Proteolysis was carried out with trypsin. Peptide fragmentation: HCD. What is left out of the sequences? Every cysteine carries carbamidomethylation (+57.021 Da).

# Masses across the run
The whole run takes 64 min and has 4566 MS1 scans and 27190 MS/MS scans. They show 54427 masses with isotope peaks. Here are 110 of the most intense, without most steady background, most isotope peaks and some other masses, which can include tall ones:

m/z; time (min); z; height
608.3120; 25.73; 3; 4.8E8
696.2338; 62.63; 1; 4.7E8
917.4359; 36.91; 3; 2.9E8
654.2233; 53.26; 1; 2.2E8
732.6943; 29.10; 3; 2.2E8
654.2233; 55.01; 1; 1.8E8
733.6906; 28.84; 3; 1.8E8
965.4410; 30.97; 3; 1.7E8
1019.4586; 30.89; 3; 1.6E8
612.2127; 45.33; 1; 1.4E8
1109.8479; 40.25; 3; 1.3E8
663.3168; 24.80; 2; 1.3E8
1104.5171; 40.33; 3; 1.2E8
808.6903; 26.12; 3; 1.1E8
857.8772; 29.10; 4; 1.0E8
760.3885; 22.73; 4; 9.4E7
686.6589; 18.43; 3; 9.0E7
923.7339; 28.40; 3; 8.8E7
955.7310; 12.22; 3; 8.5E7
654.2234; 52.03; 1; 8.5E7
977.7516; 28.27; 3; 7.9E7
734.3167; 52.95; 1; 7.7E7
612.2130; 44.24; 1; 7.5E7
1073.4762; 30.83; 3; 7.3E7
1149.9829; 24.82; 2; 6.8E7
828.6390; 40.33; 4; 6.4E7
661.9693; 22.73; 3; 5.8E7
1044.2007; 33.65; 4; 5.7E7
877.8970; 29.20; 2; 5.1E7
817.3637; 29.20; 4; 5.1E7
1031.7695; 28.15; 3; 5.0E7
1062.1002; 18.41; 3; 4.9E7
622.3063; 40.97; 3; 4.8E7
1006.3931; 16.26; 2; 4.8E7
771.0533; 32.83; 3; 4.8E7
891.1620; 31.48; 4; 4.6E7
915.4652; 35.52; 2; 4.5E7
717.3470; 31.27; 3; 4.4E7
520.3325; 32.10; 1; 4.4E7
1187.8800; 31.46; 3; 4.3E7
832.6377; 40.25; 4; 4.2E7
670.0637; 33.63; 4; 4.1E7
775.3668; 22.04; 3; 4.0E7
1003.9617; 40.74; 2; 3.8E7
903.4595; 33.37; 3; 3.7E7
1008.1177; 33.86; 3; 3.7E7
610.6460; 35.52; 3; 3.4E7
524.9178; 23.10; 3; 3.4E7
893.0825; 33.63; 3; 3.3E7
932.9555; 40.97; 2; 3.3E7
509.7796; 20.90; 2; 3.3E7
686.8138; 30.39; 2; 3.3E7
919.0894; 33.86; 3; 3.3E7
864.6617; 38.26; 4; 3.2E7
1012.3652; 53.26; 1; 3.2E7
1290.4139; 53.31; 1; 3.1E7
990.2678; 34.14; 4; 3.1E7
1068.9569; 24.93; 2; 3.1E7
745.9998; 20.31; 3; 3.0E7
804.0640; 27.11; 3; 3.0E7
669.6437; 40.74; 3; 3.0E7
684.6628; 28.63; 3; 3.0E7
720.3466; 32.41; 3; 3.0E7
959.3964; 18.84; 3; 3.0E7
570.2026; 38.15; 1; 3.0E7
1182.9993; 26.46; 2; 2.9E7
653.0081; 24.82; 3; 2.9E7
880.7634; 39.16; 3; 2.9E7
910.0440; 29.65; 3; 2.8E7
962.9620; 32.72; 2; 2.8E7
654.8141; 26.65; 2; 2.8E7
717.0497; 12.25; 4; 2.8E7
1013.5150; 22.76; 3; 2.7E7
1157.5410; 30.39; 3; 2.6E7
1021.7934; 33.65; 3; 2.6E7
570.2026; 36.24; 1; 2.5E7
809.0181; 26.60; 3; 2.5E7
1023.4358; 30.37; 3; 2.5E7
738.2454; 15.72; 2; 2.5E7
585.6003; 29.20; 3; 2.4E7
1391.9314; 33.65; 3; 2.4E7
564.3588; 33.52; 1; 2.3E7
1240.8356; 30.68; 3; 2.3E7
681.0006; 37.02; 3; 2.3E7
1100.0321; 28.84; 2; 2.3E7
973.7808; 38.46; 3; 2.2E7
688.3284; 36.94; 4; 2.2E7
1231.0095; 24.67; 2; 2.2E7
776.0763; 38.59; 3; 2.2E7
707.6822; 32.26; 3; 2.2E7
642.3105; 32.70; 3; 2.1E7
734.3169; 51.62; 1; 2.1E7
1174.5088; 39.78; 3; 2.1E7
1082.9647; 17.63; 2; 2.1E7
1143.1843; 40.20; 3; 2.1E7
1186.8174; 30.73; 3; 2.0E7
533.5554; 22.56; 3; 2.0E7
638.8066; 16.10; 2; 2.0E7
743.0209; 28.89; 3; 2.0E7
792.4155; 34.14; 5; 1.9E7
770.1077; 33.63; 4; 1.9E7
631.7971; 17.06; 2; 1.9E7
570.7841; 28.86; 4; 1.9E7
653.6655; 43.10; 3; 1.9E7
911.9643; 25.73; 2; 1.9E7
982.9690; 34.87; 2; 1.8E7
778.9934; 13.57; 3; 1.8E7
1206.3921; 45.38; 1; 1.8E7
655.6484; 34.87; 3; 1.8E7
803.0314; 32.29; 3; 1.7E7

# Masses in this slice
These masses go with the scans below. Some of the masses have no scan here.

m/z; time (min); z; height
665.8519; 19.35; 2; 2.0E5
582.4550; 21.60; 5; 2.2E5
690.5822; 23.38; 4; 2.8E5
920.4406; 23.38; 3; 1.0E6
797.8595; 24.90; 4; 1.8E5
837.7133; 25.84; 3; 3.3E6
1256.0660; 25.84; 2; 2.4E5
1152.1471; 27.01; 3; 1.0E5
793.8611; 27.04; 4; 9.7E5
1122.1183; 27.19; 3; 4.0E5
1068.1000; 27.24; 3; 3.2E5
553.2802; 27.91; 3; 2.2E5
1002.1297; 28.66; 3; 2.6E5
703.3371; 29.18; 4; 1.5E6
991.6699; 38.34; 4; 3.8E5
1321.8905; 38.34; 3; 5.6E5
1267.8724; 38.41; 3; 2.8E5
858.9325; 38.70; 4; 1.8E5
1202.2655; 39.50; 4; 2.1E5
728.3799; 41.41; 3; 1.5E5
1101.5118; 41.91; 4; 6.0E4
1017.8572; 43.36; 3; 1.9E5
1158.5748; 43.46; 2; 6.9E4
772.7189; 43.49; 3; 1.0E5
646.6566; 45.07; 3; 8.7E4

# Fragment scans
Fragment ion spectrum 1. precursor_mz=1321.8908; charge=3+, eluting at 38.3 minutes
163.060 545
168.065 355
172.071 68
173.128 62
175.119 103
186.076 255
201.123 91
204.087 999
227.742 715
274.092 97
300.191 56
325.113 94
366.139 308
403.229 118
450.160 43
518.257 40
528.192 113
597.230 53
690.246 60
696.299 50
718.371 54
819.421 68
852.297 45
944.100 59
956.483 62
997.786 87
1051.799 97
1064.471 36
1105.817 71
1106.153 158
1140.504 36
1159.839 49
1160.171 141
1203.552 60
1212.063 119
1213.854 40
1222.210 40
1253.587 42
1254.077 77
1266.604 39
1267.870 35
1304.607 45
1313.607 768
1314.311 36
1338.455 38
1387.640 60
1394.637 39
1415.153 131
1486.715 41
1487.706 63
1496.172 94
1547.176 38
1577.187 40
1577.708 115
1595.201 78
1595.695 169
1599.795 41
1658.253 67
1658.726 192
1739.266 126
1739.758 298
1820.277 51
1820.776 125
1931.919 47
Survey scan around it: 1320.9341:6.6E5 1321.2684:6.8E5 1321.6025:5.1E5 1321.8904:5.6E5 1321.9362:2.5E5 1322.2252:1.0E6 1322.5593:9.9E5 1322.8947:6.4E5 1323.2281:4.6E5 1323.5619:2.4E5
Fragment assignments:
- y1 +R, 175.119
- y3 +VE, 403.229
- y4 +D, 518.257
- y6 +SL, 718.371
- y7 +T, 819.421
- y8 +H, 956.483
- b2 +GN, 172.071
- b4 +YD, 450.160
- b5 +F, 597.230
- b6 +V, 696.299
- b10, 1140.504
- y11-NH3, 1266.604
- HexNAc-2H2O oxonium, 168.065
- HexNAc-H2O oxonium, 186.076
- HexNAc oxonium, 204.087
- HexHexNAc oxonium, 366.139
- Hex2HexNAc oxonium, 528.192
- Y3+++, 997.786
- Y4+++, 1051.799
- Y5+++, 1105.817
- Y0++, 1212.063
- Y1++, 1313.607
- Y2++, 1415.153
- Y3++, 1496.172
- Y4++, 1577.187
- SL-CO internal, 173.128
- SL internal, 201.123
- Y5+++ isotope, 1106.153
Sequences that fit:
#1 GNYDFVEAMIVNNHTSLDVER carrying about 1541 Da of N-glycan of unsettled composition (fairly high, 90%)

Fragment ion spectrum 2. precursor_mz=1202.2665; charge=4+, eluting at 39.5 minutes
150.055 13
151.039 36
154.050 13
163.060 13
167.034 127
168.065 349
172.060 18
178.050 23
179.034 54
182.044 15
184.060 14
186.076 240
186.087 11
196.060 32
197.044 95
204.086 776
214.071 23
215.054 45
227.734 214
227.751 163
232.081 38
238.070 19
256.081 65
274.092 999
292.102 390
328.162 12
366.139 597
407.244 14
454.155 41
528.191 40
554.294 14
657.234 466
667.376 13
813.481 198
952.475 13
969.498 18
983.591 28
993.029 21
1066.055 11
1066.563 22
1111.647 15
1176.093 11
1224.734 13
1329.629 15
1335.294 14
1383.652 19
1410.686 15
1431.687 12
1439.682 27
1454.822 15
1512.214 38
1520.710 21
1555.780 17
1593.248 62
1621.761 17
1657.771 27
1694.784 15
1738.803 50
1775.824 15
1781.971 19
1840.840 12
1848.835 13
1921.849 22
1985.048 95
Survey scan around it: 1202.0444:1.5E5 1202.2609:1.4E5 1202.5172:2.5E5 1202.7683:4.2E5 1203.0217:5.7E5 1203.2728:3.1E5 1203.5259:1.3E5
Fragment assignments:
- y9, 813.481
- y9++, 407.244
- y11 +GI, 983.591
- y12 +Q, 1111.647
- y13 +I, 1224.734
- y15 +TE, 1454.822
- b3 +NNV, 328.162
- b9, 969.498
- b10 +P, 1066.563
- b9-NH3, 952.475
- HexNAc-2H2O oxonium, 168.065
- HexNAc-H2O oxonium, 186.076
- HexNAc oxonium, 204.086
- NeuAc-H2O oxonium, 274.092
- NeuAc oxonium, 292.102
- HexHexNAc oxonium, 366.139
- Hex2HexNAc oxonium, 528.191
- HexHexNAcNeuAc oxonium, 657.234
- Y1++, 993.029
- Y1+Fuc++, 1066.055
- Y0, 1781.971
- Y1, 1985.048
- QG internal, 186.087
Sequences that fit:
#1 NNVTEIQGIPGAASGLIK with an N-glycan of about 3024 Da, composition not settled (fairly high, 90%)

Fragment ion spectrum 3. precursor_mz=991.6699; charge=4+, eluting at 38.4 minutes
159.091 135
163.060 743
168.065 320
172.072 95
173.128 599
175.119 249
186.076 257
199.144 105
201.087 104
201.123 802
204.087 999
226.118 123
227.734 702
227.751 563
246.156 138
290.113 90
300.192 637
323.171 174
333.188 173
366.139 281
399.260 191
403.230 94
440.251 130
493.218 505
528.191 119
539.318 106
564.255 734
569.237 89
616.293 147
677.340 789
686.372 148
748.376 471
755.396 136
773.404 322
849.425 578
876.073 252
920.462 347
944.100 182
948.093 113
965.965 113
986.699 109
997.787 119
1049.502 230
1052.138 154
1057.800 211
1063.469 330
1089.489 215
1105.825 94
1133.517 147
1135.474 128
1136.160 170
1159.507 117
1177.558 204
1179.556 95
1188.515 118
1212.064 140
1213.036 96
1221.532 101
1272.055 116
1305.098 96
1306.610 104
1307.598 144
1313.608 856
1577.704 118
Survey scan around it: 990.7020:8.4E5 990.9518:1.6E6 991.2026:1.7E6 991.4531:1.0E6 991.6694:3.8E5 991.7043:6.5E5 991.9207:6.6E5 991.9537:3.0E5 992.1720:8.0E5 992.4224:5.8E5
Fragment assignments: -
Sequences that fit: unassigned

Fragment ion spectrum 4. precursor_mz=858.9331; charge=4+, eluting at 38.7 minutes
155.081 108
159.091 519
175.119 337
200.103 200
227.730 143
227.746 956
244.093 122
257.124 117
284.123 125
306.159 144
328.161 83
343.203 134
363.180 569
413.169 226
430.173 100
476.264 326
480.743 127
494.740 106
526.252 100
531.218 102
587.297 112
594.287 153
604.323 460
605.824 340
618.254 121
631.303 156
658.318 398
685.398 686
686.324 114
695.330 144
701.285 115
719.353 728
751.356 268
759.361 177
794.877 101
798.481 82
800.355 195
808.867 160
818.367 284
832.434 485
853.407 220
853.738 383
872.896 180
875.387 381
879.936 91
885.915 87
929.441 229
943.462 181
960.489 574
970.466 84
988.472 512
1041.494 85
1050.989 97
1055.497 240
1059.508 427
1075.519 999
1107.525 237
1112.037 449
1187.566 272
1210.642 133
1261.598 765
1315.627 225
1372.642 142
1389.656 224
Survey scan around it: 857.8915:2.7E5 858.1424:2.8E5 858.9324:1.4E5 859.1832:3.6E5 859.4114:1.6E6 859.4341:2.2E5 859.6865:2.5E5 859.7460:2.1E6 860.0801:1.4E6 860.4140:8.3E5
Fragment assignments:
- y1 +R, 175.119
- y7, 685.398
- y7++, 343.203
- y8 +L, 798.481
- y12, 1210.642
- y12++, 605.824
- b19++, 1055.497
- b20++ +I, 1112.037
- b13-H2O, 1372.642
- PGE internal, 284.123
- PGEE internal, 413.169
- PGEEL internal, 526.252
Sequences that fit:
#1 EAYHAVVLSYGAEDHQPLEIPGEELPGVVSAR (low, 60%)
Likely also present: YTEHSTVGLAQQWDQLDQLGMR (3+), giving y2 306.159, y3 363.180, y4 476.264, b4 531.218, y5 604.323, b5 618.254, y6 719.353, b7 818.367, y7 832.434, b8 875.387, y8 960.489, b9 988.472, b10 1059.508, y9 1075.519, b11 1187.566, y10 1261.598, b12 1315.627, y11 1389.656

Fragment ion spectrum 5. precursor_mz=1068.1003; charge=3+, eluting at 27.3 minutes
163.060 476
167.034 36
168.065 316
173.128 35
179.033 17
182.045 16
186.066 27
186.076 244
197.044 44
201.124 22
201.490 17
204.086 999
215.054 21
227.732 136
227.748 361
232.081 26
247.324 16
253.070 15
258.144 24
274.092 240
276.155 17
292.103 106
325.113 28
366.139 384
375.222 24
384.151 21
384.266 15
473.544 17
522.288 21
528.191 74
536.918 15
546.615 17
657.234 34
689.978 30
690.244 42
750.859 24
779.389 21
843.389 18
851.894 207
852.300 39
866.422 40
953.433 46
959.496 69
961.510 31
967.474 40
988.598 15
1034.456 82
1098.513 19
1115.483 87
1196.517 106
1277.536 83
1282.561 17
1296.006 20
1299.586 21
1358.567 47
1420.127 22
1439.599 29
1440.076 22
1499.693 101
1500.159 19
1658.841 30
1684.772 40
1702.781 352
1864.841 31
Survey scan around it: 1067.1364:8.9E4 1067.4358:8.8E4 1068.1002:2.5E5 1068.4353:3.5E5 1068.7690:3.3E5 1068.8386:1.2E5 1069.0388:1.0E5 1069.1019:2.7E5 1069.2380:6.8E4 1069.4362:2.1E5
Fragment assignments:
- y2 +EK, 276.155
- y3 +V, 375.222
- y4 +F, 522.288
- y6 +QE, 779.389
- y7 +S, 866.422
- y8 +T, 967.474
- y9 +M, 1098.513
- y11 +SN, 1299.586
- b2 +SI, 201.124
- y2-H2O, 258.144
- y11-NH3, 1282.561
- a2, 173.128
- HexNAc-2H2O oxonium, 168.065
- HexNAc-H2O oxonium, 186.076
- HexNAc oxonium, 204.086
- HexHexNAc oxonium, 366.139
- Hex2HexNAc oxonium, 528.191
- Y3+++, 689.978
- Y1++, 851.894
- Y2++, 953.433
- Y3++, 1034.456
- Y4++, 1115.483
- Y5++, 1196.517
- Y0, 1499.693
- Y1, 1702.781
Sequences that fit:
#1 SISNMTSQEFVEK carrying about 1703 Da of N-glycan of unsettled composition (fairly high, 90%)

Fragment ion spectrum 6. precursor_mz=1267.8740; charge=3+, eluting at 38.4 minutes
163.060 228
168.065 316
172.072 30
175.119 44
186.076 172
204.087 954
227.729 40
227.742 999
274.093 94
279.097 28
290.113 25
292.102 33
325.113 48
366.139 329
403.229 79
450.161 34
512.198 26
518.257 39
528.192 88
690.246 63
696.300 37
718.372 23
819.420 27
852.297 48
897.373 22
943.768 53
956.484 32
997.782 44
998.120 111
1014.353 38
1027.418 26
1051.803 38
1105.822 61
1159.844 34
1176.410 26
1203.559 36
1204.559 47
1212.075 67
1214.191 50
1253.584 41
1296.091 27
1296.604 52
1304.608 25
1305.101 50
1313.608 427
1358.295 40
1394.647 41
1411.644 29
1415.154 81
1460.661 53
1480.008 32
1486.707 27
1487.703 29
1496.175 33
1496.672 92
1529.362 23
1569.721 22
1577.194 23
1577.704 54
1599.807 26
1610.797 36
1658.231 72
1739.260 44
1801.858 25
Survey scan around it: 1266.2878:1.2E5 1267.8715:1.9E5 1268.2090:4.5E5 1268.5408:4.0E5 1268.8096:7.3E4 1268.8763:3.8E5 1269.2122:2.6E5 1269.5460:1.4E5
Fragment assignments:
- y1 +R, 175.119
- y3 +VE, 403.229
- y4 +D, 518.257
- y6 +SL, 718.372
- y7 +T, 819.420
- y8 +H, 956.484
- b2 +GN, 172.072
- b4 +YD, 450.161
- b6 +FV, 696.300
- b9 +EAM, 1027.418
- HexNAc-2H2O oxonium, 168.065
- HexNAc-H2O oxonium, 186.076
- HexNAc oxonium, 204.087
- HexHexNAc oxonium, 366.139
- Hex2HexNAc oxonium, 528.192
- Y2+++, 943.768
- Y3+++, 997.782
- Y4+++, 1051.803
- Y5+++, 1105.822
- Y0++, 1212.075
- Y1++, 1313.608
- Y2++, 1415.154
- Y3++, 1496.175
- Y4++, 1577.194
- Y5++, 1658.231
- YD internal, 279.097
- Y3+++ isotope, 998.120
- Y3++ isotope, 1496.672
- Y4++ isotope, 1577.704
Sequences that fit:
#1 GNYDFVEAMIVNNHTSLDVER plus an N-glycan near 1378 Da; its composition is open (fairly high, 90%)

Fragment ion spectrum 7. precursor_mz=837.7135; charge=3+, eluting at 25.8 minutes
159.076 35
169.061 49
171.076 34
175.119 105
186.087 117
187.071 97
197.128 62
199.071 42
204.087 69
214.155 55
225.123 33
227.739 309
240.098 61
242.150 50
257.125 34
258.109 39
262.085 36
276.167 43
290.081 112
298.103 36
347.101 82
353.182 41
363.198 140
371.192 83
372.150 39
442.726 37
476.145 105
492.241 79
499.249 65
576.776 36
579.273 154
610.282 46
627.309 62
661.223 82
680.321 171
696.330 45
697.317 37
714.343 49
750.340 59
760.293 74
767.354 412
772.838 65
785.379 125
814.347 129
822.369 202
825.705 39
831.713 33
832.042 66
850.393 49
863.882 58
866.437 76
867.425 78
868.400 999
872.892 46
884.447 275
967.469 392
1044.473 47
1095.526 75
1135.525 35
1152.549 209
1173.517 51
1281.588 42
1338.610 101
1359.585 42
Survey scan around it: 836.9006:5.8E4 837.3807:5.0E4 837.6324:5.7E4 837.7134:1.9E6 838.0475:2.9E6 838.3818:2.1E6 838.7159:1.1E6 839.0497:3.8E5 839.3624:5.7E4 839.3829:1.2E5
Fragment assignments:
- y1 +R, 175.119
- y2 +T, 276.167
- y3 +S, 363.198
- y4 +E, 492.241
- y5 +S, 579.273
- y6 +T, 680.321
- y7 +S, 767.354
- y8 +T, 868.400
- y9 +V, 967.469
- y10 +Q, 1095.526
- y11 +G, 1152.549
- y11++, 576.776
- y12 +E, 1281.588
- y13 +G, 1338.610
- y15++ +CE, 814.347
- y16++ +V, 863.882
- b2 +QL, 242.150
- b3 +E, 371.192
- b4 +Q, 499.249
- b5 +Q, 627.309
- b6 +S, 714.343
- b7 +A, 785.379
- b8 +V, 884.447
- b9 +C, 1044.473
- b10 +E, 1173.517
- b12 +GE, 1359.585
- y8-H2O, 850.393
- y11-NH3, 1135.525
- b2-NH3, 225.123
- b3-H2O, 353.182
- b5-NH3, 610.282
- b6-H2O, 696.330
- b6-NH3, 697.317
- b8-H2O, 866.437
- b8-NH3, 867.425
- a2, 214.155
- p-H2O+++, 831.713
- p-NH3+++, 832.042
- SA internal, 159.076
- EG-H2O internal, 169.061
- GQ internal, 186.087
- EG internal, 187.071
- EQ-H2O internal, 240.098
- QQ internal, 257.125
- EQ internal, 258.109
- CE-CO internal, 262.085
- CE internal, 290.081
- CEG internal, 347.101
- GEGQ internal, 372.150
- CEGE internal, 476.145
Sequences that fit:
#1 QLEQQSAVCEGEGQVTSTSESTR (high, 99%)

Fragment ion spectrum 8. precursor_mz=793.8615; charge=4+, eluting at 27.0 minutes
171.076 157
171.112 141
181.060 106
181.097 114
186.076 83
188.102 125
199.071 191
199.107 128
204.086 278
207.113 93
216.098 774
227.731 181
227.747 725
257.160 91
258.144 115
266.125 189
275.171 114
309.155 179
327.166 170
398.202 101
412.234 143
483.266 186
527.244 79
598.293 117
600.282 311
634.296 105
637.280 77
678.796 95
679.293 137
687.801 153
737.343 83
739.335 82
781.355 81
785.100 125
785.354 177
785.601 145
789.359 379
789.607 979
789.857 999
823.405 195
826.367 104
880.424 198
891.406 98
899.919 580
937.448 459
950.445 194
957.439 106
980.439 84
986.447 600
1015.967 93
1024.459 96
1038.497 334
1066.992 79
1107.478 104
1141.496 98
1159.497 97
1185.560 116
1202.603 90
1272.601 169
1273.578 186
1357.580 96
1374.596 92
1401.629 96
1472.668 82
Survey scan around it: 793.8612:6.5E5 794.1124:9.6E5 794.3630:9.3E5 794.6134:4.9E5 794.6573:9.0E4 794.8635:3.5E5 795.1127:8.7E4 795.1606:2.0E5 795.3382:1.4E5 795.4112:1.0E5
Fragment assignments:
- y2 +QK, 275.171
- y3 +H, 412.234
- y4 +A, 483.266
- y5 +D, 598.293
- y7 +PQ, 823.405
- y8 +G, 880.424
- y9 +G, 937.448
- y10 +T, 1038.497
- y11 +F, 1185.560
- y12 +S, 1272.601
- y13 +E, 1401.629
- y14 +A, 1472.668
- y17++ +PTQ, 899.919
- y17+++, 600.282
- y18++ +T, 950.445
- y19++ +M, 1015.967
- y27+++, 957.439
- y28+++ +S, 986.447
- y29+++ +N, 1024.459
- b2 +TN, 216.098
- b8, 826.367
- b12++, 637.280
- b13 +T, 1374.596
- b13++, 687.801
- y2-H2O, 257.160
- y2-NH3, 258.144
- y17-NH3++, 891.406
- b2-NH3, 199.071
- b13-NH3, 1357.580
- b13-H2O++, 678.796
- b13-NH3++, 679.293
- a2, 188.102
- p-H2O++++, 789.359
- p-NH3++++, 789.607
- TP-CO internal, 171.112
- TP-H2O internal, 181.097
- TP internal, 199.107
- HQ internal, 266.125
- PTQ-H2O internal, 309.155
- PTQ internal, 327.166
- PTQA internal, 398.202
- PTQAE internal, 527.244
- p-NH3++++ isotope, 789.857
Sequences that fit:
#1 TNSDSALHQSTMTPTQAESFTGGPQDAHQK (high, 99%)

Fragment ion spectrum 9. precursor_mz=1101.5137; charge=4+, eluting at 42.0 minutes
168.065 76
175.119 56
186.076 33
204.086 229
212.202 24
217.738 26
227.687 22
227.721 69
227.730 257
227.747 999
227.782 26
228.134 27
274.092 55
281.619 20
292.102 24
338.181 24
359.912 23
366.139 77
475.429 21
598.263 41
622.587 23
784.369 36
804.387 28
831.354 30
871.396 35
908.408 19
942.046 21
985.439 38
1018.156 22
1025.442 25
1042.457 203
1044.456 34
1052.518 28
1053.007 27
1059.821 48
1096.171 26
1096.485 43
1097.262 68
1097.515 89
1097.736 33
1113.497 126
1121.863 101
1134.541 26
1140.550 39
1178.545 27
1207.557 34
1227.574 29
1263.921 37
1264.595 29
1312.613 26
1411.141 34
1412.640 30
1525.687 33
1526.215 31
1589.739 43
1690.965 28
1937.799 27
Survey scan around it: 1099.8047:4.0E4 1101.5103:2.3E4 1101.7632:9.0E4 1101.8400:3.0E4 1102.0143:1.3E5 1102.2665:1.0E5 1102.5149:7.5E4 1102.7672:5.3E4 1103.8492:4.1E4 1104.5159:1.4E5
Fragment assignments:
- y1 +R, 175.119
- y2 +Y, 338.181
- y4 +EM, 598.263
- y6 +SV, 784.369
- y7 +S, 871.396
- y8 +N, 985.439
- y9 +G, 1042.457
- y10 +A, 1113.497
- b7, 831.354
- b28+++, 1059.821
- b29+++ +L, 1097.515
- y9-NH3, 1025.442
- p-NH3++++, 1097.262
Sequences that fit:
#1 LDLNEDMSQPLSHYFINSSHNTYLTAGQLAGNSSVEMYR (fairly high, 90%)

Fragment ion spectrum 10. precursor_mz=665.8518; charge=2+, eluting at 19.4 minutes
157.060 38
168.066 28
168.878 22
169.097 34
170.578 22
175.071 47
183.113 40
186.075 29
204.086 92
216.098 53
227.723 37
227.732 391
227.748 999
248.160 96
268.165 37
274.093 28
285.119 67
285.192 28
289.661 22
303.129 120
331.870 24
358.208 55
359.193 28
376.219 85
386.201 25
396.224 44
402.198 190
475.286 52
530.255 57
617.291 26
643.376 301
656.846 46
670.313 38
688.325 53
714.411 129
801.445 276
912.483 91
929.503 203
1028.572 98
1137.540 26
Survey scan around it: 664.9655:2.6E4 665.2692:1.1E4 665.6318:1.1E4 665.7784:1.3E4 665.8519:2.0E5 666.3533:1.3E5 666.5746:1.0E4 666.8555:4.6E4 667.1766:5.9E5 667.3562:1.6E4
Fragment assignments:
- y3 +DPK, 359.193
- y5 +GN, 530.255
- y6 +S, 617.291
- b3 +KEQ, 386.201
- b6 +IKS, 714.411
- b7 +S, 801.445
- a3, 358.208
- p-H2O++, 656.846
Sequences that fit:
#1 KEQIKSSGNDPK (fairly high, 90%)

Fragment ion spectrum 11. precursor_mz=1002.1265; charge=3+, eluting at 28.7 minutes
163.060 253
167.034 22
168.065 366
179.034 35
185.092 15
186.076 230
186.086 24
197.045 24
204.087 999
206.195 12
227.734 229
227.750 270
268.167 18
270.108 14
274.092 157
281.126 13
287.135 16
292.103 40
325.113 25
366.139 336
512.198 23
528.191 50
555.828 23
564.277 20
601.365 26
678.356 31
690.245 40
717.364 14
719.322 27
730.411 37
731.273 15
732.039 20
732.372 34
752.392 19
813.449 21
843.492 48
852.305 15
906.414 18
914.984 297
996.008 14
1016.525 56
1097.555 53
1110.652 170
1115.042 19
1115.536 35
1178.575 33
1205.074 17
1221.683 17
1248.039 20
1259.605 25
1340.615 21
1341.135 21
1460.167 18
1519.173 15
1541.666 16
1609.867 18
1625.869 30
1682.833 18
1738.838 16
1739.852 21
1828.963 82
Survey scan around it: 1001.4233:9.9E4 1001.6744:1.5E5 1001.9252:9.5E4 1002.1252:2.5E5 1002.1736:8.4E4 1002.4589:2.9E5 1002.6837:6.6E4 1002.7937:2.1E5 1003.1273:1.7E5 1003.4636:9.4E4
Fragment assignments:
- y6, 601.365
- y7 +E, 730.411
- y8 +I, 843.492
- y11 +PGI, 1110.652
- y11++, 555.828
- b2 +AN, 186.086
- b3 +T, 287.135
- y12-NH3, 1221.683
- b3-NH3, 270.108
- HexNAc-2H2O oxonium, 168.065
- HexNAc-H2O oxonium, 186.076
- HexNAc oxonium, 204.087
- HexHexNAc oxonium, 366.139
- Hex2HexNAc oxonium, 528.191
- Y3+++, 732.039
- Y0++, 813.449
- Y1++, 914.984
- Y2++, 1016.525
- Y3++, 1097.555
- Y4++, 1178.575
- Y5++, 1259.605
- Y0, 1625.869
- Y1, 1828.963
- PGI internal, 268.167
- Y3+++ isotope, 732.372
Sequences that fit:
#1 ANTTQPGIIEGGQVLK with an N-glycan of about 1378 Da, composition not settled (fairly high, 90%)

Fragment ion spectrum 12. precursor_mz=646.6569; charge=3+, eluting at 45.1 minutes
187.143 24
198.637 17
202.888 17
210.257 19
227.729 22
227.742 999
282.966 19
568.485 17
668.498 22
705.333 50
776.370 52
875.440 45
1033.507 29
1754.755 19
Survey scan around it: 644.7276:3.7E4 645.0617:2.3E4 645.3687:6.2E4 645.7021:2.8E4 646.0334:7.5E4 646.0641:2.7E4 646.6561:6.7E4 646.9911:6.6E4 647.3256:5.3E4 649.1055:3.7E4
Fragment assignments:
- y5, 705.333
- y6 +A, 776.370
- y7 +V, 875.440
- y9 +SA, 1033.507
Sequences that fit:
#1 MQSVAAFAVSAVASQWER (low, 60%)

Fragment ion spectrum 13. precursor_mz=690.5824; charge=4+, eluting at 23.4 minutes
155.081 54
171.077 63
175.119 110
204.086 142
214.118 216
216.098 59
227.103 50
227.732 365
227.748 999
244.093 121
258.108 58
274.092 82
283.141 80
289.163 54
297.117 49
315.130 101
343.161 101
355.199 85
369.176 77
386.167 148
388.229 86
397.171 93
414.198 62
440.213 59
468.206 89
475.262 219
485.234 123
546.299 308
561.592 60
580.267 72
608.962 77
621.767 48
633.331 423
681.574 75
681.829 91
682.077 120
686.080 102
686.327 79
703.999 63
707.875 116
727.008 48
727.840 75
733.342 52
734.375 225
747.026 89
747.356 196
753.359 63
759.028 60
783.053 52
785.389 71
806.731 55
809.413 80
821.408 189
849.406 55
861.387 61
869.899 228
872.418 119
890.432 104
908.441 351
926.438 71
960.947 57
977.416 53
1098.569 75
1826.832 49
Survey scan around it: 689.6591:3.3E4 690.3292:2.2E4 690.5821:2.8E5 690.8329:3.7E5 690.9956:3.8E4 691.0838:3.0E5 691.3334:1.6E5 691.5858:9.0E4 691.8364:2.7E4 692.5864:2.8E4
Fragment assignments:
- y1 +R, 175.119
- y2 +N, 289.163
- y3 +V, 388.229
- y4 +S, 475.262
- y5 +A, 546.299
- y6 +S, 633.331
- y7 +T, 734.375
- y8 +S, 821.408
- y9 +S, 908.441
- y20++, 960.947
- y23+++ +PEK, 759.028
- y26+++ +EAA, 849.406
- b2 +VN, 214.118
- b3 +E, 343.161
- b4 +A, 414.198
- b5 +A, 485.234
- b18++, 869.899
- b19++ +I, 926.438
- y9-H2O, 890.432
- b4-NH3, 397.171
- b5-NH3, 468.206
- b18-NH3++, 861.387
- p-H2O++++, 686.080
- p-NH3++++, 686.327
- NE-CO internal, 216.098
- PE internal, 227.103
- NE internal, 244.093
- QE internal, 258.108
- NEA-H2O internal, 297.117
- NEA internal, 315.130
- PEK internal, 355.199
- EAAP internal, 369.176
- NEAA internal, 386.167
Sequences that fit:
#1 VNEAAPEKPQEDSGTAGGISSTSASVNR (high, 99%)

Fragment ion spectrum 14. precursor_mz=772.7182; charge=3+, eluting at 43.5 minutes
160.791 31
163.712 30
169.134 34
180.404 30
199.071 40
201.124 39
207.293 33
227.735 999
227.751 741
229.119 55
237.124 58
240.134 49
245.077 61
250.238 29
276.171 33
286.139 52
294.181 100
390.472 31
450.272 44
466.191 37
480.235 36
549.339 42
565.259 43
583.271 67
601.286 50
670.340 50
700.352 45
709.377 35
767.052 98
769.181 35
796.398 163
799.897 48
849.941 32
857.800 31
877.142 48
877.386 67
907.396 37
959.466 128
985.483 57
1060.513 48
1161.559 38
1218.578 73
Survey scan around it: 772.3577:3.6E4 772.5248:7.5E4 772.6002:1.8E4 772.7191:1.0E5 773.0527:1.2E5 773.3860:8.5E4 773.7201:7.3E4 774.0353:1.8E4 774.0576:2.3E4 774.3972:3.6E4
Fragment assignments:
- y2 +FK, 294.181
- y4 +GV, 450.272
- y5 +V, 549.339
- y7 +SC, 796.398
- y8 +Y, 959.466
- y8++, 480.235
- y9 +T, 1060.513
- y10 +T, 1161.559
- y11 +G, 1218.578
- b2 +ED, 245.077
- b6, 601.286
- b7 +V, 700.352
- b10 +GID, 985.483
- y2-H2O, 276.171
- y15-H2O++, 799.897
- b6-H2O, 583.271
- GID internal, 286.139
Sequences that fit:
#1 EDVGTVVGIDLGTTYSCVGVFK (high, 99%)

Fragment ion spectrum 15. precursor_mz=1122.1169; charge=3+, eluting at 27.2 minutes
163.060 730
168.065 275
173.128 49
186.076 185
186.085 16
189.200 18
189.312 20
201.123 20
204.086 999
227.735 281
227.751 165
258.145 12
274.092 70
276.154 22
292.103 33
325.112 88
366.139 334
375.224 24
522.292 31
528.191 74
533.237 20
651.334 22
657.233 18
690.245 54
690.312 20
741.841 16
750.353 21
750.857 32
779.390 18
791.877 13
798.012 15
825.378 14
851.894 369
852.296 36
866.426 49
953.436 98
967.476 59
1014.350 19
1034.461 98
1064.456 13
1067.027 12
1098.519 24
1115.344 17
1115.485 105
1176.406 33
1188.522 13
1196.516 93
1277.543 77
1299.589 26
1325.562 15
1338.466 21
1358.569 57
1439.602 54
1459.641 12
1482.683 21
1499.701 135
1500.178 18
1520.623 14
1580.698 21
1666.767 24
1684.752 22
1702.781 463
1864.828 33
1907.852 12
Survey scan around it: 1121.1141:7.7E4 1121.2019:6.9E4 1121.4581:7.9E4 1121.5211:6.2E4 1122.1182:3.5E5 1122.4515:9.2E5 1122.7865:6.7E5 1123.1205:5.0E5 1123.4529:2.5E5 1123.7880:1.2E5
Fragment assignments:
- y2 +EK, 276.154
- y3 +V, 375.224
- y4 +F, 522.292
- y5 +E, 651.334
- y6 +Q, 779.390
- y7 +S, 866.426
- y8 +T, 967.476
- y9 +M, 1098.519
- y11 +SN, 1299.589
- b2 +SI, 201.123
- b5 +SNM, 533.237
- y2-H2O, 258.145
- a2, 173.128
- HexNAc-2H2O oxonium, 168.065
- HexNAc-H2O oxonium, 186.076
- HexNAc oxonium, 204.086
- HexHexNAc oxonium, 366.139
- Hex2HexNAc oxonium, 528.191
- Y0++, 750.353
- Y5+++, 798.012
- Y1++, 851.894
- Y2++, 953.436
- Y3++, 1034.461
- Y4++, 1115.485
- Y5++, 1196.516
- Y0, 1499.701
- Y1, 1702.781
- Y0++ isotope, 750.857
Sequences that fit:
#1 SISNMTSQEFVEK, glycosylated (about 1865 Da of glycan, composition uncertain) (fairly high, 90%)

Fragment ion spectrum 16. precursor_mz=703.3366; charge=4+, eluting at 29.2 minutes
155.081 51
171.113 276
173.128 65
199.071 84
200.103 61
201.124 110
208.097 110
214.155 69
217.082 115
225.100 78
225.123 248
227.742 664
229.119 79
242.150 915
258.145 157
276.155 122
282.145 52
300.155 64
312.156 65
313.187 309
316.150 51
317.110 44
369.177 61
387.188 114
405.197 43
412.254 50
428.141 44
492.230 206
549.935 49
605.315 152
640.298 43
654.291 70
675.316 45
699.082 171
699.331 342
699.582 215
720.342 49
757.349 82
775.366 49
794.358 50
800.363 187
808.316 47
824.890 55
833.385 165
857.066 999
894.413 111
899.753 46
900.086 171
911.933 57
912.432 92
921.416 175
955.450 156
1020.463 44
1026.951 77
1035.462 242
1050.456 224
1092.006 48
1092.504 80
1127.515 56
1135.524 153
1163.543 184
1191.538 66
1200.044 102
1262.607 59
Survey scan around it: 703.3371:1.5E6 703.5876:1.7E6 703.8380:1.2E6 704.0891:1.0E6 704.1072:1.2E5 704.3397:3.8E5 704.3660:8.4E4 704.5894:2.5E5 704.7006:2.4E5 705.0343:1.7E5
Fragment assignments:
- y2 +EK, 276.155
- y3 +E, 405.197
- y4 +S, 492.230
- y5 +L, 605.315
- y6 +D, 720.342
- y8 +SN, 921.416
- y9 +E, 1050.456
- y10 +I, 1163.543
- y11 +V, 1262.607
- y16++, 911.933
- y17++ +S, 955.450
- y18++ +C, 1035.462
- y19++ +L, 1092.006
- y20++ +S, 1135.524
- y20+++, 757.349
- y21++ +E, 1200.044
- y21+++, 800.363
- y22+++ +V, 833.385
- y23+++ +A, 857.066
- y24+++ +Q, 899.753
- b2 +LQ, 242.150
- b3 +A, 313.187
- b4 +V, 412.254
- b15+++, 549.935
- y2-H2O, 258.145
- y3-H2O, 387.188
- y18-NH3++, 1026.951
- y21-NH3++, 1191.538
- b2-NH3, 225.123
- a2, 214.155
- p-NH3++++, 699.082
- AV internal, 171.113
- SL-CO internal, 173.128
- ES-H2O internal, 199.071
- QA internal, 200.103
- SL internal, 201.124
- ES internal, 217.082
- HS internal, 225.100
- VE internal, 229.119
- AVE-H2O internal, 282.145
- AVE internal, 300.155
- VES internal, 316.150
- SND internal, 317.110
- p-NH3++++ isotope, 699.331
- p-NH3++++ 2nd isotope, 699.582
- y16++ isotope, 912.432
- y19++ isotope, 1092.504
Sequences that fit:
#1 LQAVESLCSAQHSHVIESNDLSEEK (high, 99%)

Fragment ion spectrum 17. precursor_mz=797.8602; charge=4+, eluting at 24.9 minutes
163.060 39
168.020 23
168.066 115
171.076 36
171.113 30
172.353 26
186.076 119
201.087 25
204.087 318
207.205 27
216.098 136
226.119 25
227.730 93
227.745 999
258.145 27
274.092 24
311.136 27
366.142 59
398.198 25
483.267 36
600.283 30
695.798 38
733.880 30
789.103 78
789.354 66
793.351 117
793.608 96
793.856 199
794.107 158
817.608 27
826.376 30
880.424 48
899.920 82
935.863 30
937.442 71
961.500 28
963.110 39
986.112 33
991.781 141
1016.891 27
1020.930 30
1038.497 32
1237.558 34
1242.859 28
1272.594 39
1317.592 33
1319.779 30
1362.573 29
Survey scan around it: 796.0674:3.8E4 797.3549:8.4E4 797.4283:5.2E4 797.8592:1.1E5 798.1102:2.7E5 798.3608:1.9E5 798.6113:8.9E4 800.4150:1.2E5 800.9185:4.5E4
Compared with scan 8, this peptide measures about 15.99 Da heavier. Recurring here: that scan's b8, y4, y8, y9, y10, y12, y17++ and y17+++. Moved by the same mass, divided by the ion's charge: that scan's b13++ to 695.798, y28+++ to 991.781.
Fragment assignments:
- y4, 483.267
- y8, 880.424
- y9 +G, 937.442
- y10 +T, 1038.497
- y12 +SF, 1272.594
- y17++, 899.920
- y17+++, 600.283
- y28+++, 991.781
- b2 +TN, 216.098
- b8, 826.376
- b13++, 695.798
- y2-NH3, 258.145
- p-H2O++++, 793.351
- p-NH3++++, 793.608
- p-NH3++++ isotope, 793.856
- p-NH3++++ 2nd isotope, 794.107
Sequences that fit:
#1 TNSDSALHQSTM[+15.9949]TPTQAESFTGGPQDAHQK (fairly high, 90%)

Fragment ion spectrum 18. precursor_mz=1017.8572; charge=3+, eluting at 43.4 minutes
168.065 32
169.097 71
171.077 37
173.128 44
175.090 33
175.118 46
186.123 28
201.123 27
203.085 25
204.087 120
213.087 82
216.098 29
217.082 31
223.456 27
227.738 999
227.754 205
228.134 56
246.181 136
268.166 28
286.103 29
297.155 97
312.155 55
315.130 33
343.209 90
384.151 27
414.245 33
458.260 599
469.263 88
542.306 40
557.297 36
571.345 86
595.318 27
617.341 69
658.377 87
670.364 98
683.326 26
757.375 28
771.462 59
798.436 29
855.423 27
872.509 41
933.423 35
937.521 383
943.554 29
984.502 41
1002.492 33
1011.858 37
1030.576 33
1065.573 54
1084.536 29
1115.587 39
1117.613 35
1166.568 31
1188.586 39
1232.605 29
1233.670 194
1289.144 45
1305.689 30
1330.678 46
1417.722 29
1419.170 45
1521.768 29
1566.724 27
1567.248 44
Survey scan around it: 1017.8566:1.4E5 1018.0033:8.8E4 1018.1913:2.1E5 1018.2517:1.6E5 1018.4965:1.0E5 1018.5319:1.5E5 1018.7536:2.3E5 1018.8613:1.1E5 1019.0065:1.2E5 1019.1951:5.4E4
Fragment assignments:
- y2 +VK, 246.181
- y4 +PD, 458.260
- y5 +I, 571.345
- y6 +S, 658.377
- y7 +L, 771.462
- y8 +T, 872.509
- y9 +A, 943.554
- y10 +S, 1030.576
- y11 +S, 1117.613
- y13 +ST, 1305.689
- y15 +TD, 1521.768
- b2 +VQ, 228.134
- b11, 1115.587
- b14 +SGA, 1330.678
- b15 +S, 1417.722
- b10-H2O, 984.502
- p-H2O+++, 1011.858
- SGA internal, 216.098
- PDV internal, 312.155
- QDA internal, 315.130
Sequences that fit:
#1 VQDASLTSSILSGASLTDSTSSATLSIPDVK (high, 99%)

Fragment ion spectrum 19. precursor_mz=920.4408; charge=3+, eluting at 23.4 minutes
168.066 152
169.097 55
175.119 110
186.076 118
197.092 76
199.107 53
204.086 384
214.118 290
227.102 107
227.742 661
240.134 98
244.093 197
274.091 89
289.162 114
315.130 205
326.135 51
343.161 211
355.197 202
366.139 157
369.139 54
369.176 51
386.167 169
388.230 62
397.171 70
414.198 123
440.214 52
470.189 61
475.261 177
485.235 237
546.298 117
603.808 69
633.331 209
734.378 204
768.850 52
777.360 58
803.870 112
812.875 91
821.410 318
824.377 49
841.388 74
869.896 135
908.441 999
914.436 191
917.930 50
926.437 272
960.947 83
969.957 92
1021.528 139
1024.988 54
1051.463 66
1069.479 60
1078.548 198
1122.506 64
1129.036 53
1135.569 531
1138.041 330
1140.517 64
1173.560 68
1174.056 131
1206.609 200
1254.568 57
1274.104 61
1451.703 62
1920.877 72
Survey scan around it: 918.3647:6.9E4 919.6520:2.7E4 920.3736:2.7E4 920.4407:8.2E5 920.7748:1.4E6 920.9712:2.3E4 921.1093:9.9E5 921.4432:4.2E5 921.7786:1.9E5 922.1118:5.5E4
The same neutral mass as scan 13, in a different charge state and at about the same time. Shared peaks include scan 13's y3, y4, y5, y6, y7, y8, y9 and y20++.
Fragment assignments:
- y1 +R, 175.119
- y2 +N, 289.162
- y3 +V, 388.230
- y4 +S, 475.261
- y5 +A, 546.298
- y6 +S, 633.331
- y7 +T, 734.378
- y8 +S, 821.410
- y9 +S, 908.441
- y10 +I, 1021.528
- y11 +G, 1078.548
- y12 +G, 1135.569
- y13 +A, 1206.609
- y13++, 603.808
- y16 +SGT, 1451.703
- y20, 1920.877
- y20++, 960.947
- y21++ +K, 1024.988
- y23++ +PE, 1138.041
- y24++ +A, 1173.560
- b2 +VN, 214.118
- b3 +E, 343.161
- b4 +A, 414.198
- b5 +A, 485.235
- b15++, 777.360
- b16++ +A, 812.875
- b17++ +G, 841.388
- b18++ +G, 869.896
- b19++ +I, 926.437
- b20++ +S, 969.957
- y23-H2O++, 1129.036
- b2-NH3, 197.092
- b3-NH3, 326.135
- b4-NH3, 397.171
- b15-NH3++, 768.850
- b16-H2O++, 803.870
- b19-NH3++, 917.930
- p-H2O+++, 914.436
- AP internal, 169.097
- PE-CO internal, 199.107
- PE internal, 227.102
- AAP internal, 240.134
- NE internal, 244.093
- NEA internal, 315.130
- PEK internal, 355.197
- EAAP internal, 369.176
- NEAA internal, 386.167
- PQED internal, 470.189
- y24++ isotope, 1174.056
Sequences that fit:
#1 VNEAAPEKPQEDSGTAGGISSTSASVNR (high, 99%)

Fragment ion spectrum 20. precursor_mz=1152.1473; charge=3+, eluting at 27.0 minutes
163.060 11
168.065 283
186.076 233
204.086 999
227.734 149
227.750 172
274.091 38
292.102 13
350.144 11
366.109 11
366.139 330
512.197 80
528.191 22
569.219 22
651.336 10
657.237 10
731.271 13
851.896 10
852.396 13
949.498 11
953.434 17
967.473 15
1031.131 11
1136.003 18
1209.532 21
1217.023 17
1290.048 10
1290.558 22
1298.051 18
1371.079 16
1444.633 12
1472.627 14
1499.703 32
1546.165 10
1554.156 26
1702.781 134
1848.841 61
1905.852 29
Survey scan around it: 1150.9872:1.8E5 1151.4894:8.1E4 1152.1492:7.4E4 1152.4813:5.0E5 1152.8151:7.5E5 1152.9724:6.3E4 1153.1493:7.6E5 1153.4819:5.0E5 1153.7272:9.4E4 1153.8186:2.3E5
Fragment assignments: -
Sequences that fit: unassigned

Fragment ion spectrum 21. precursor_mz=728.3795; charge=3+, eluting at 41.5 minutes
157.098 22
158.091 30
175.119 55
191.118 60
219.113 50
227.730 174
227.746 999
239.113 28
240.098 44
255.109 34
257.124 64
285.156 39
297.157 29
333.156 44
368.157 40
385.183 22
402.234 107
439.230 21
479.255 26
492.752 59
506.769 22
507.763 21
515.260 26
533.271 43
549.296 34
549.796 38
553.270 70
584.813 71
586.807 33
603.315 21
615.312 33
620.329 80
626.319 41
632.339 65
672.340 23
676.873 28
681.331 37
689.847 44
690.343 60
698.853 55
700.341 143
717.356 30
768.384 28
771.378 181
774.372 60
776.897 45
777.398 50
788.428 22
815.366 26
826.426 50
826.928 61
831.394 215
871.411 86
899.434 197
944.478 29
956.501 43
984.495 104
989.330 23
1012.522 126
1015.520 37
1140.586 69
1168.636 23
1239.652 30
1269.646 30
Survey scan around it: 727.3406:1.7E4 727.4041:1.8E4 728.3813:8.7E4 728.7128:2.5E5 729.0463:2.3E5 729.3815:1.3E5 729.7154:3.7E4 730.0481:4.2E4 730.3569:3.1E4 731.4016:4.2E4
Fragment assignments:
- y4, 402.234
- y6 +SN, 603.315
- y7 +N, 717.356
- y8 +G, 774.372
- y9 +G, 831.394
- y10 +L, 944.478
- y11 +A, 1015.520
- b7, 871.411
- b8 +L, 984.495
- b8++, 492.752
- b9++ +L, 549.296
- b10++ +A, 584.813
- b11 +A, 1239.652
- b11++, 620.329
- b12++ +L, 676.873
- b6-H2O, 690.343
- a8, 956.501
- b9++ isotope, 549.796
Sequences that fit:
#1 MRYVASYLLAALGGNSNPSAK (high, 99%)

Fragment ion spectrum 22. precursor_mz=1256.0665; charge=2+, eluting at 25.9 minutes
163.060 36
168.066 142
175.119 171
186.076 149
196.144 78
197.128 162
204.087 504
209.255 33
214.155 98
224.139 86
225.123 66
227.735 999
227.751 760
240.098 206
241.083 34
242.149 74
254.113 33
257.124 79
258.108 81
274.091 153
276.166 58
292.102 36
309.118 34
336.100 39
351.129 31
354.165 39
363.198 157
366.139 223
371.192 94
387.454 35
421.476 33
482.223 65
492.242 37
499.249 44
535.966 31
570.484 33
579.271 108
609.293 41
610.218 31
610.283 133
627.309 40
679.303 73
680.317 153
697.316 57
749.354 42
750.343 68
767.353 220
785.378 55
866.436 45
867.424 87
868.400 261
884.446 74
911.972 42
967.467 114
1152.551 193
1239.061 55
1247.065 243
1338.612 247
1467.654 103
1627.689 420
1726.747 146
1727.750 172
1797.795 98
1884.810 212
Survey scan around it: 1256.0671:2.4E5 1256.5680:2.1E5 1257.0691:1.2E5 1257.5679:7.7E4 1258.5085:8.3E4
The same neutral mass as scan 7, at another charge and at about the same time. The peaks in common include that scan's y4, y5, y6, y7, y8, y9, y11 and y13.
Fragment assignments:
- y1 +R, 175.119
- y2 +T, 276.166
- y3 +S, 363.198
- y4 +E, 492.242
- y5 +S, 579.271
- y6 +T, 680.317
- y7 +S, 767.353
- y8 +T, 868.400
- y9 +V, 967.467
- y11 +GQ, 1152.551
- y13 +GE, 1338.612
- y14 +E, 1467.654
- y15 +C, 1627.689
- y16 +V, 1726.747
- y17 +A, 1797.795
- y18 +S, 1884.810
- b2 +QL, 242.149
- b3 +E, 371.192
- b4 +Q, 499.249
- b5 +Q, 627.309
- b7 +SA, 785.378
- b8 +V, 884.446
- b2-H2O, 224.139
- b2-NH3, 225.123
- b3-NH3, 354.165
- b4-NH3, 482.223
- b5-H2O, 609.293
- b5-NH3, 610.283
- b6-NH3, 697.316
- b8-H2O, 866.436
- b8-NH3, 867.424
- b16-NH3, 1727.750
- a2, 214.155
- p-H2O++, 1247.065
- EQ-H2O internal, 240.098
- QQ internal, 257.124
- EQ internal, 258.108
Sequences that fit:
#1 QLEQQSAVCEGEGQVTSTSESTR (high, 99%)

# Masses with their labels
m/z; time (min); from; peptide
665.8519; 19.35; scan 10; KEQIKSSGNDPK
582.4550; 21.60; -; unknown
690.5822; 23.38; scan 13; VNEAAPEKPQEDSGTAGGISSTSASVNR
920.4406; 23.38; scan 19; VNEAAPEKPQEDSGTAGGISSTSASVNR
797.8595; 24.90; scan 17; TNSDSALHQSTM[+15.9949]TPTQAESFTGGPQDAHQK
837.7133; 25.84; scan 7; QLEQQSAVCEGEGQVTSTSESTR
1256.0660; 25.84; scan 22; QLEQQSAVCEGEGQVTSTSESTR
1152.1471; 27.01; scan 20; unknown
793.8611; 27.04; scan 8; TNSDSALHQSTMTPTQAESFTGGPQDAHQK
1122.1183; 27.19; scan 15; SISNMTSQEFVEK with an N-glycan of about 1865 Da, composition not settled
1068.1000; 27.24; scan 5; SISNMTSQEFVEK with an N-glycan of about 1703 Da, composition not settled
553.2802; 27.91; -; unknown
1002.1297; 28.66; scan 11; ANTTQPGIIEGGQVLK, glycosylated (about 1378 Da of glycan, composition uncertain)
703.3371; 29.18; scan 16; LQAVESLCSAQHSHVIESNDLSEEK
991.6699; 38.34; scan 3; unknown
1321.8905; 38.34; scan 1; GNYDFVEAMIVNNHTSLDVER carrying about 1541 Da of N-glycan of unsettled composition
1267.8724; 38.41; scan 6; GNYDFVEAMIVNNHTSLDVER, glycosylated (about 1378 Da of glycan, composition uncertain)
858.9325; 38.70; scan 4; EAYHAVVLSYGAEDHQPLEIPGEELPGVVSAR (uncertain)
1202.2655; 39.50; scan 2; NNVTEIQGIPGAASGLIK with an N-glycan of about 3024 Da, composition not settled
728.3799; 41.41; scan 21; MRYVASYLLAALGGNSNPSAK
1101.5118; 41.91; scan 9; LDLNEDMSQPLSHYFINSSHNTYLTAGQLAGNSSVEMYR
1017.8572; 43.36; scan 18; VQDASLTSSILSGASLTDSTSSATLSIPDVK
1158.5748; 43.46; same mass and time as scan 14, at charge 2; EDVGTVVGIDLGTTYSCVGVFK
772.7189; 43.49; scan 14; EDVGTVVGIDLGTTYSCVGVFK
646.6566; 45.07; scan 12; MQSVAAFAVSAVASQWER (uncertain)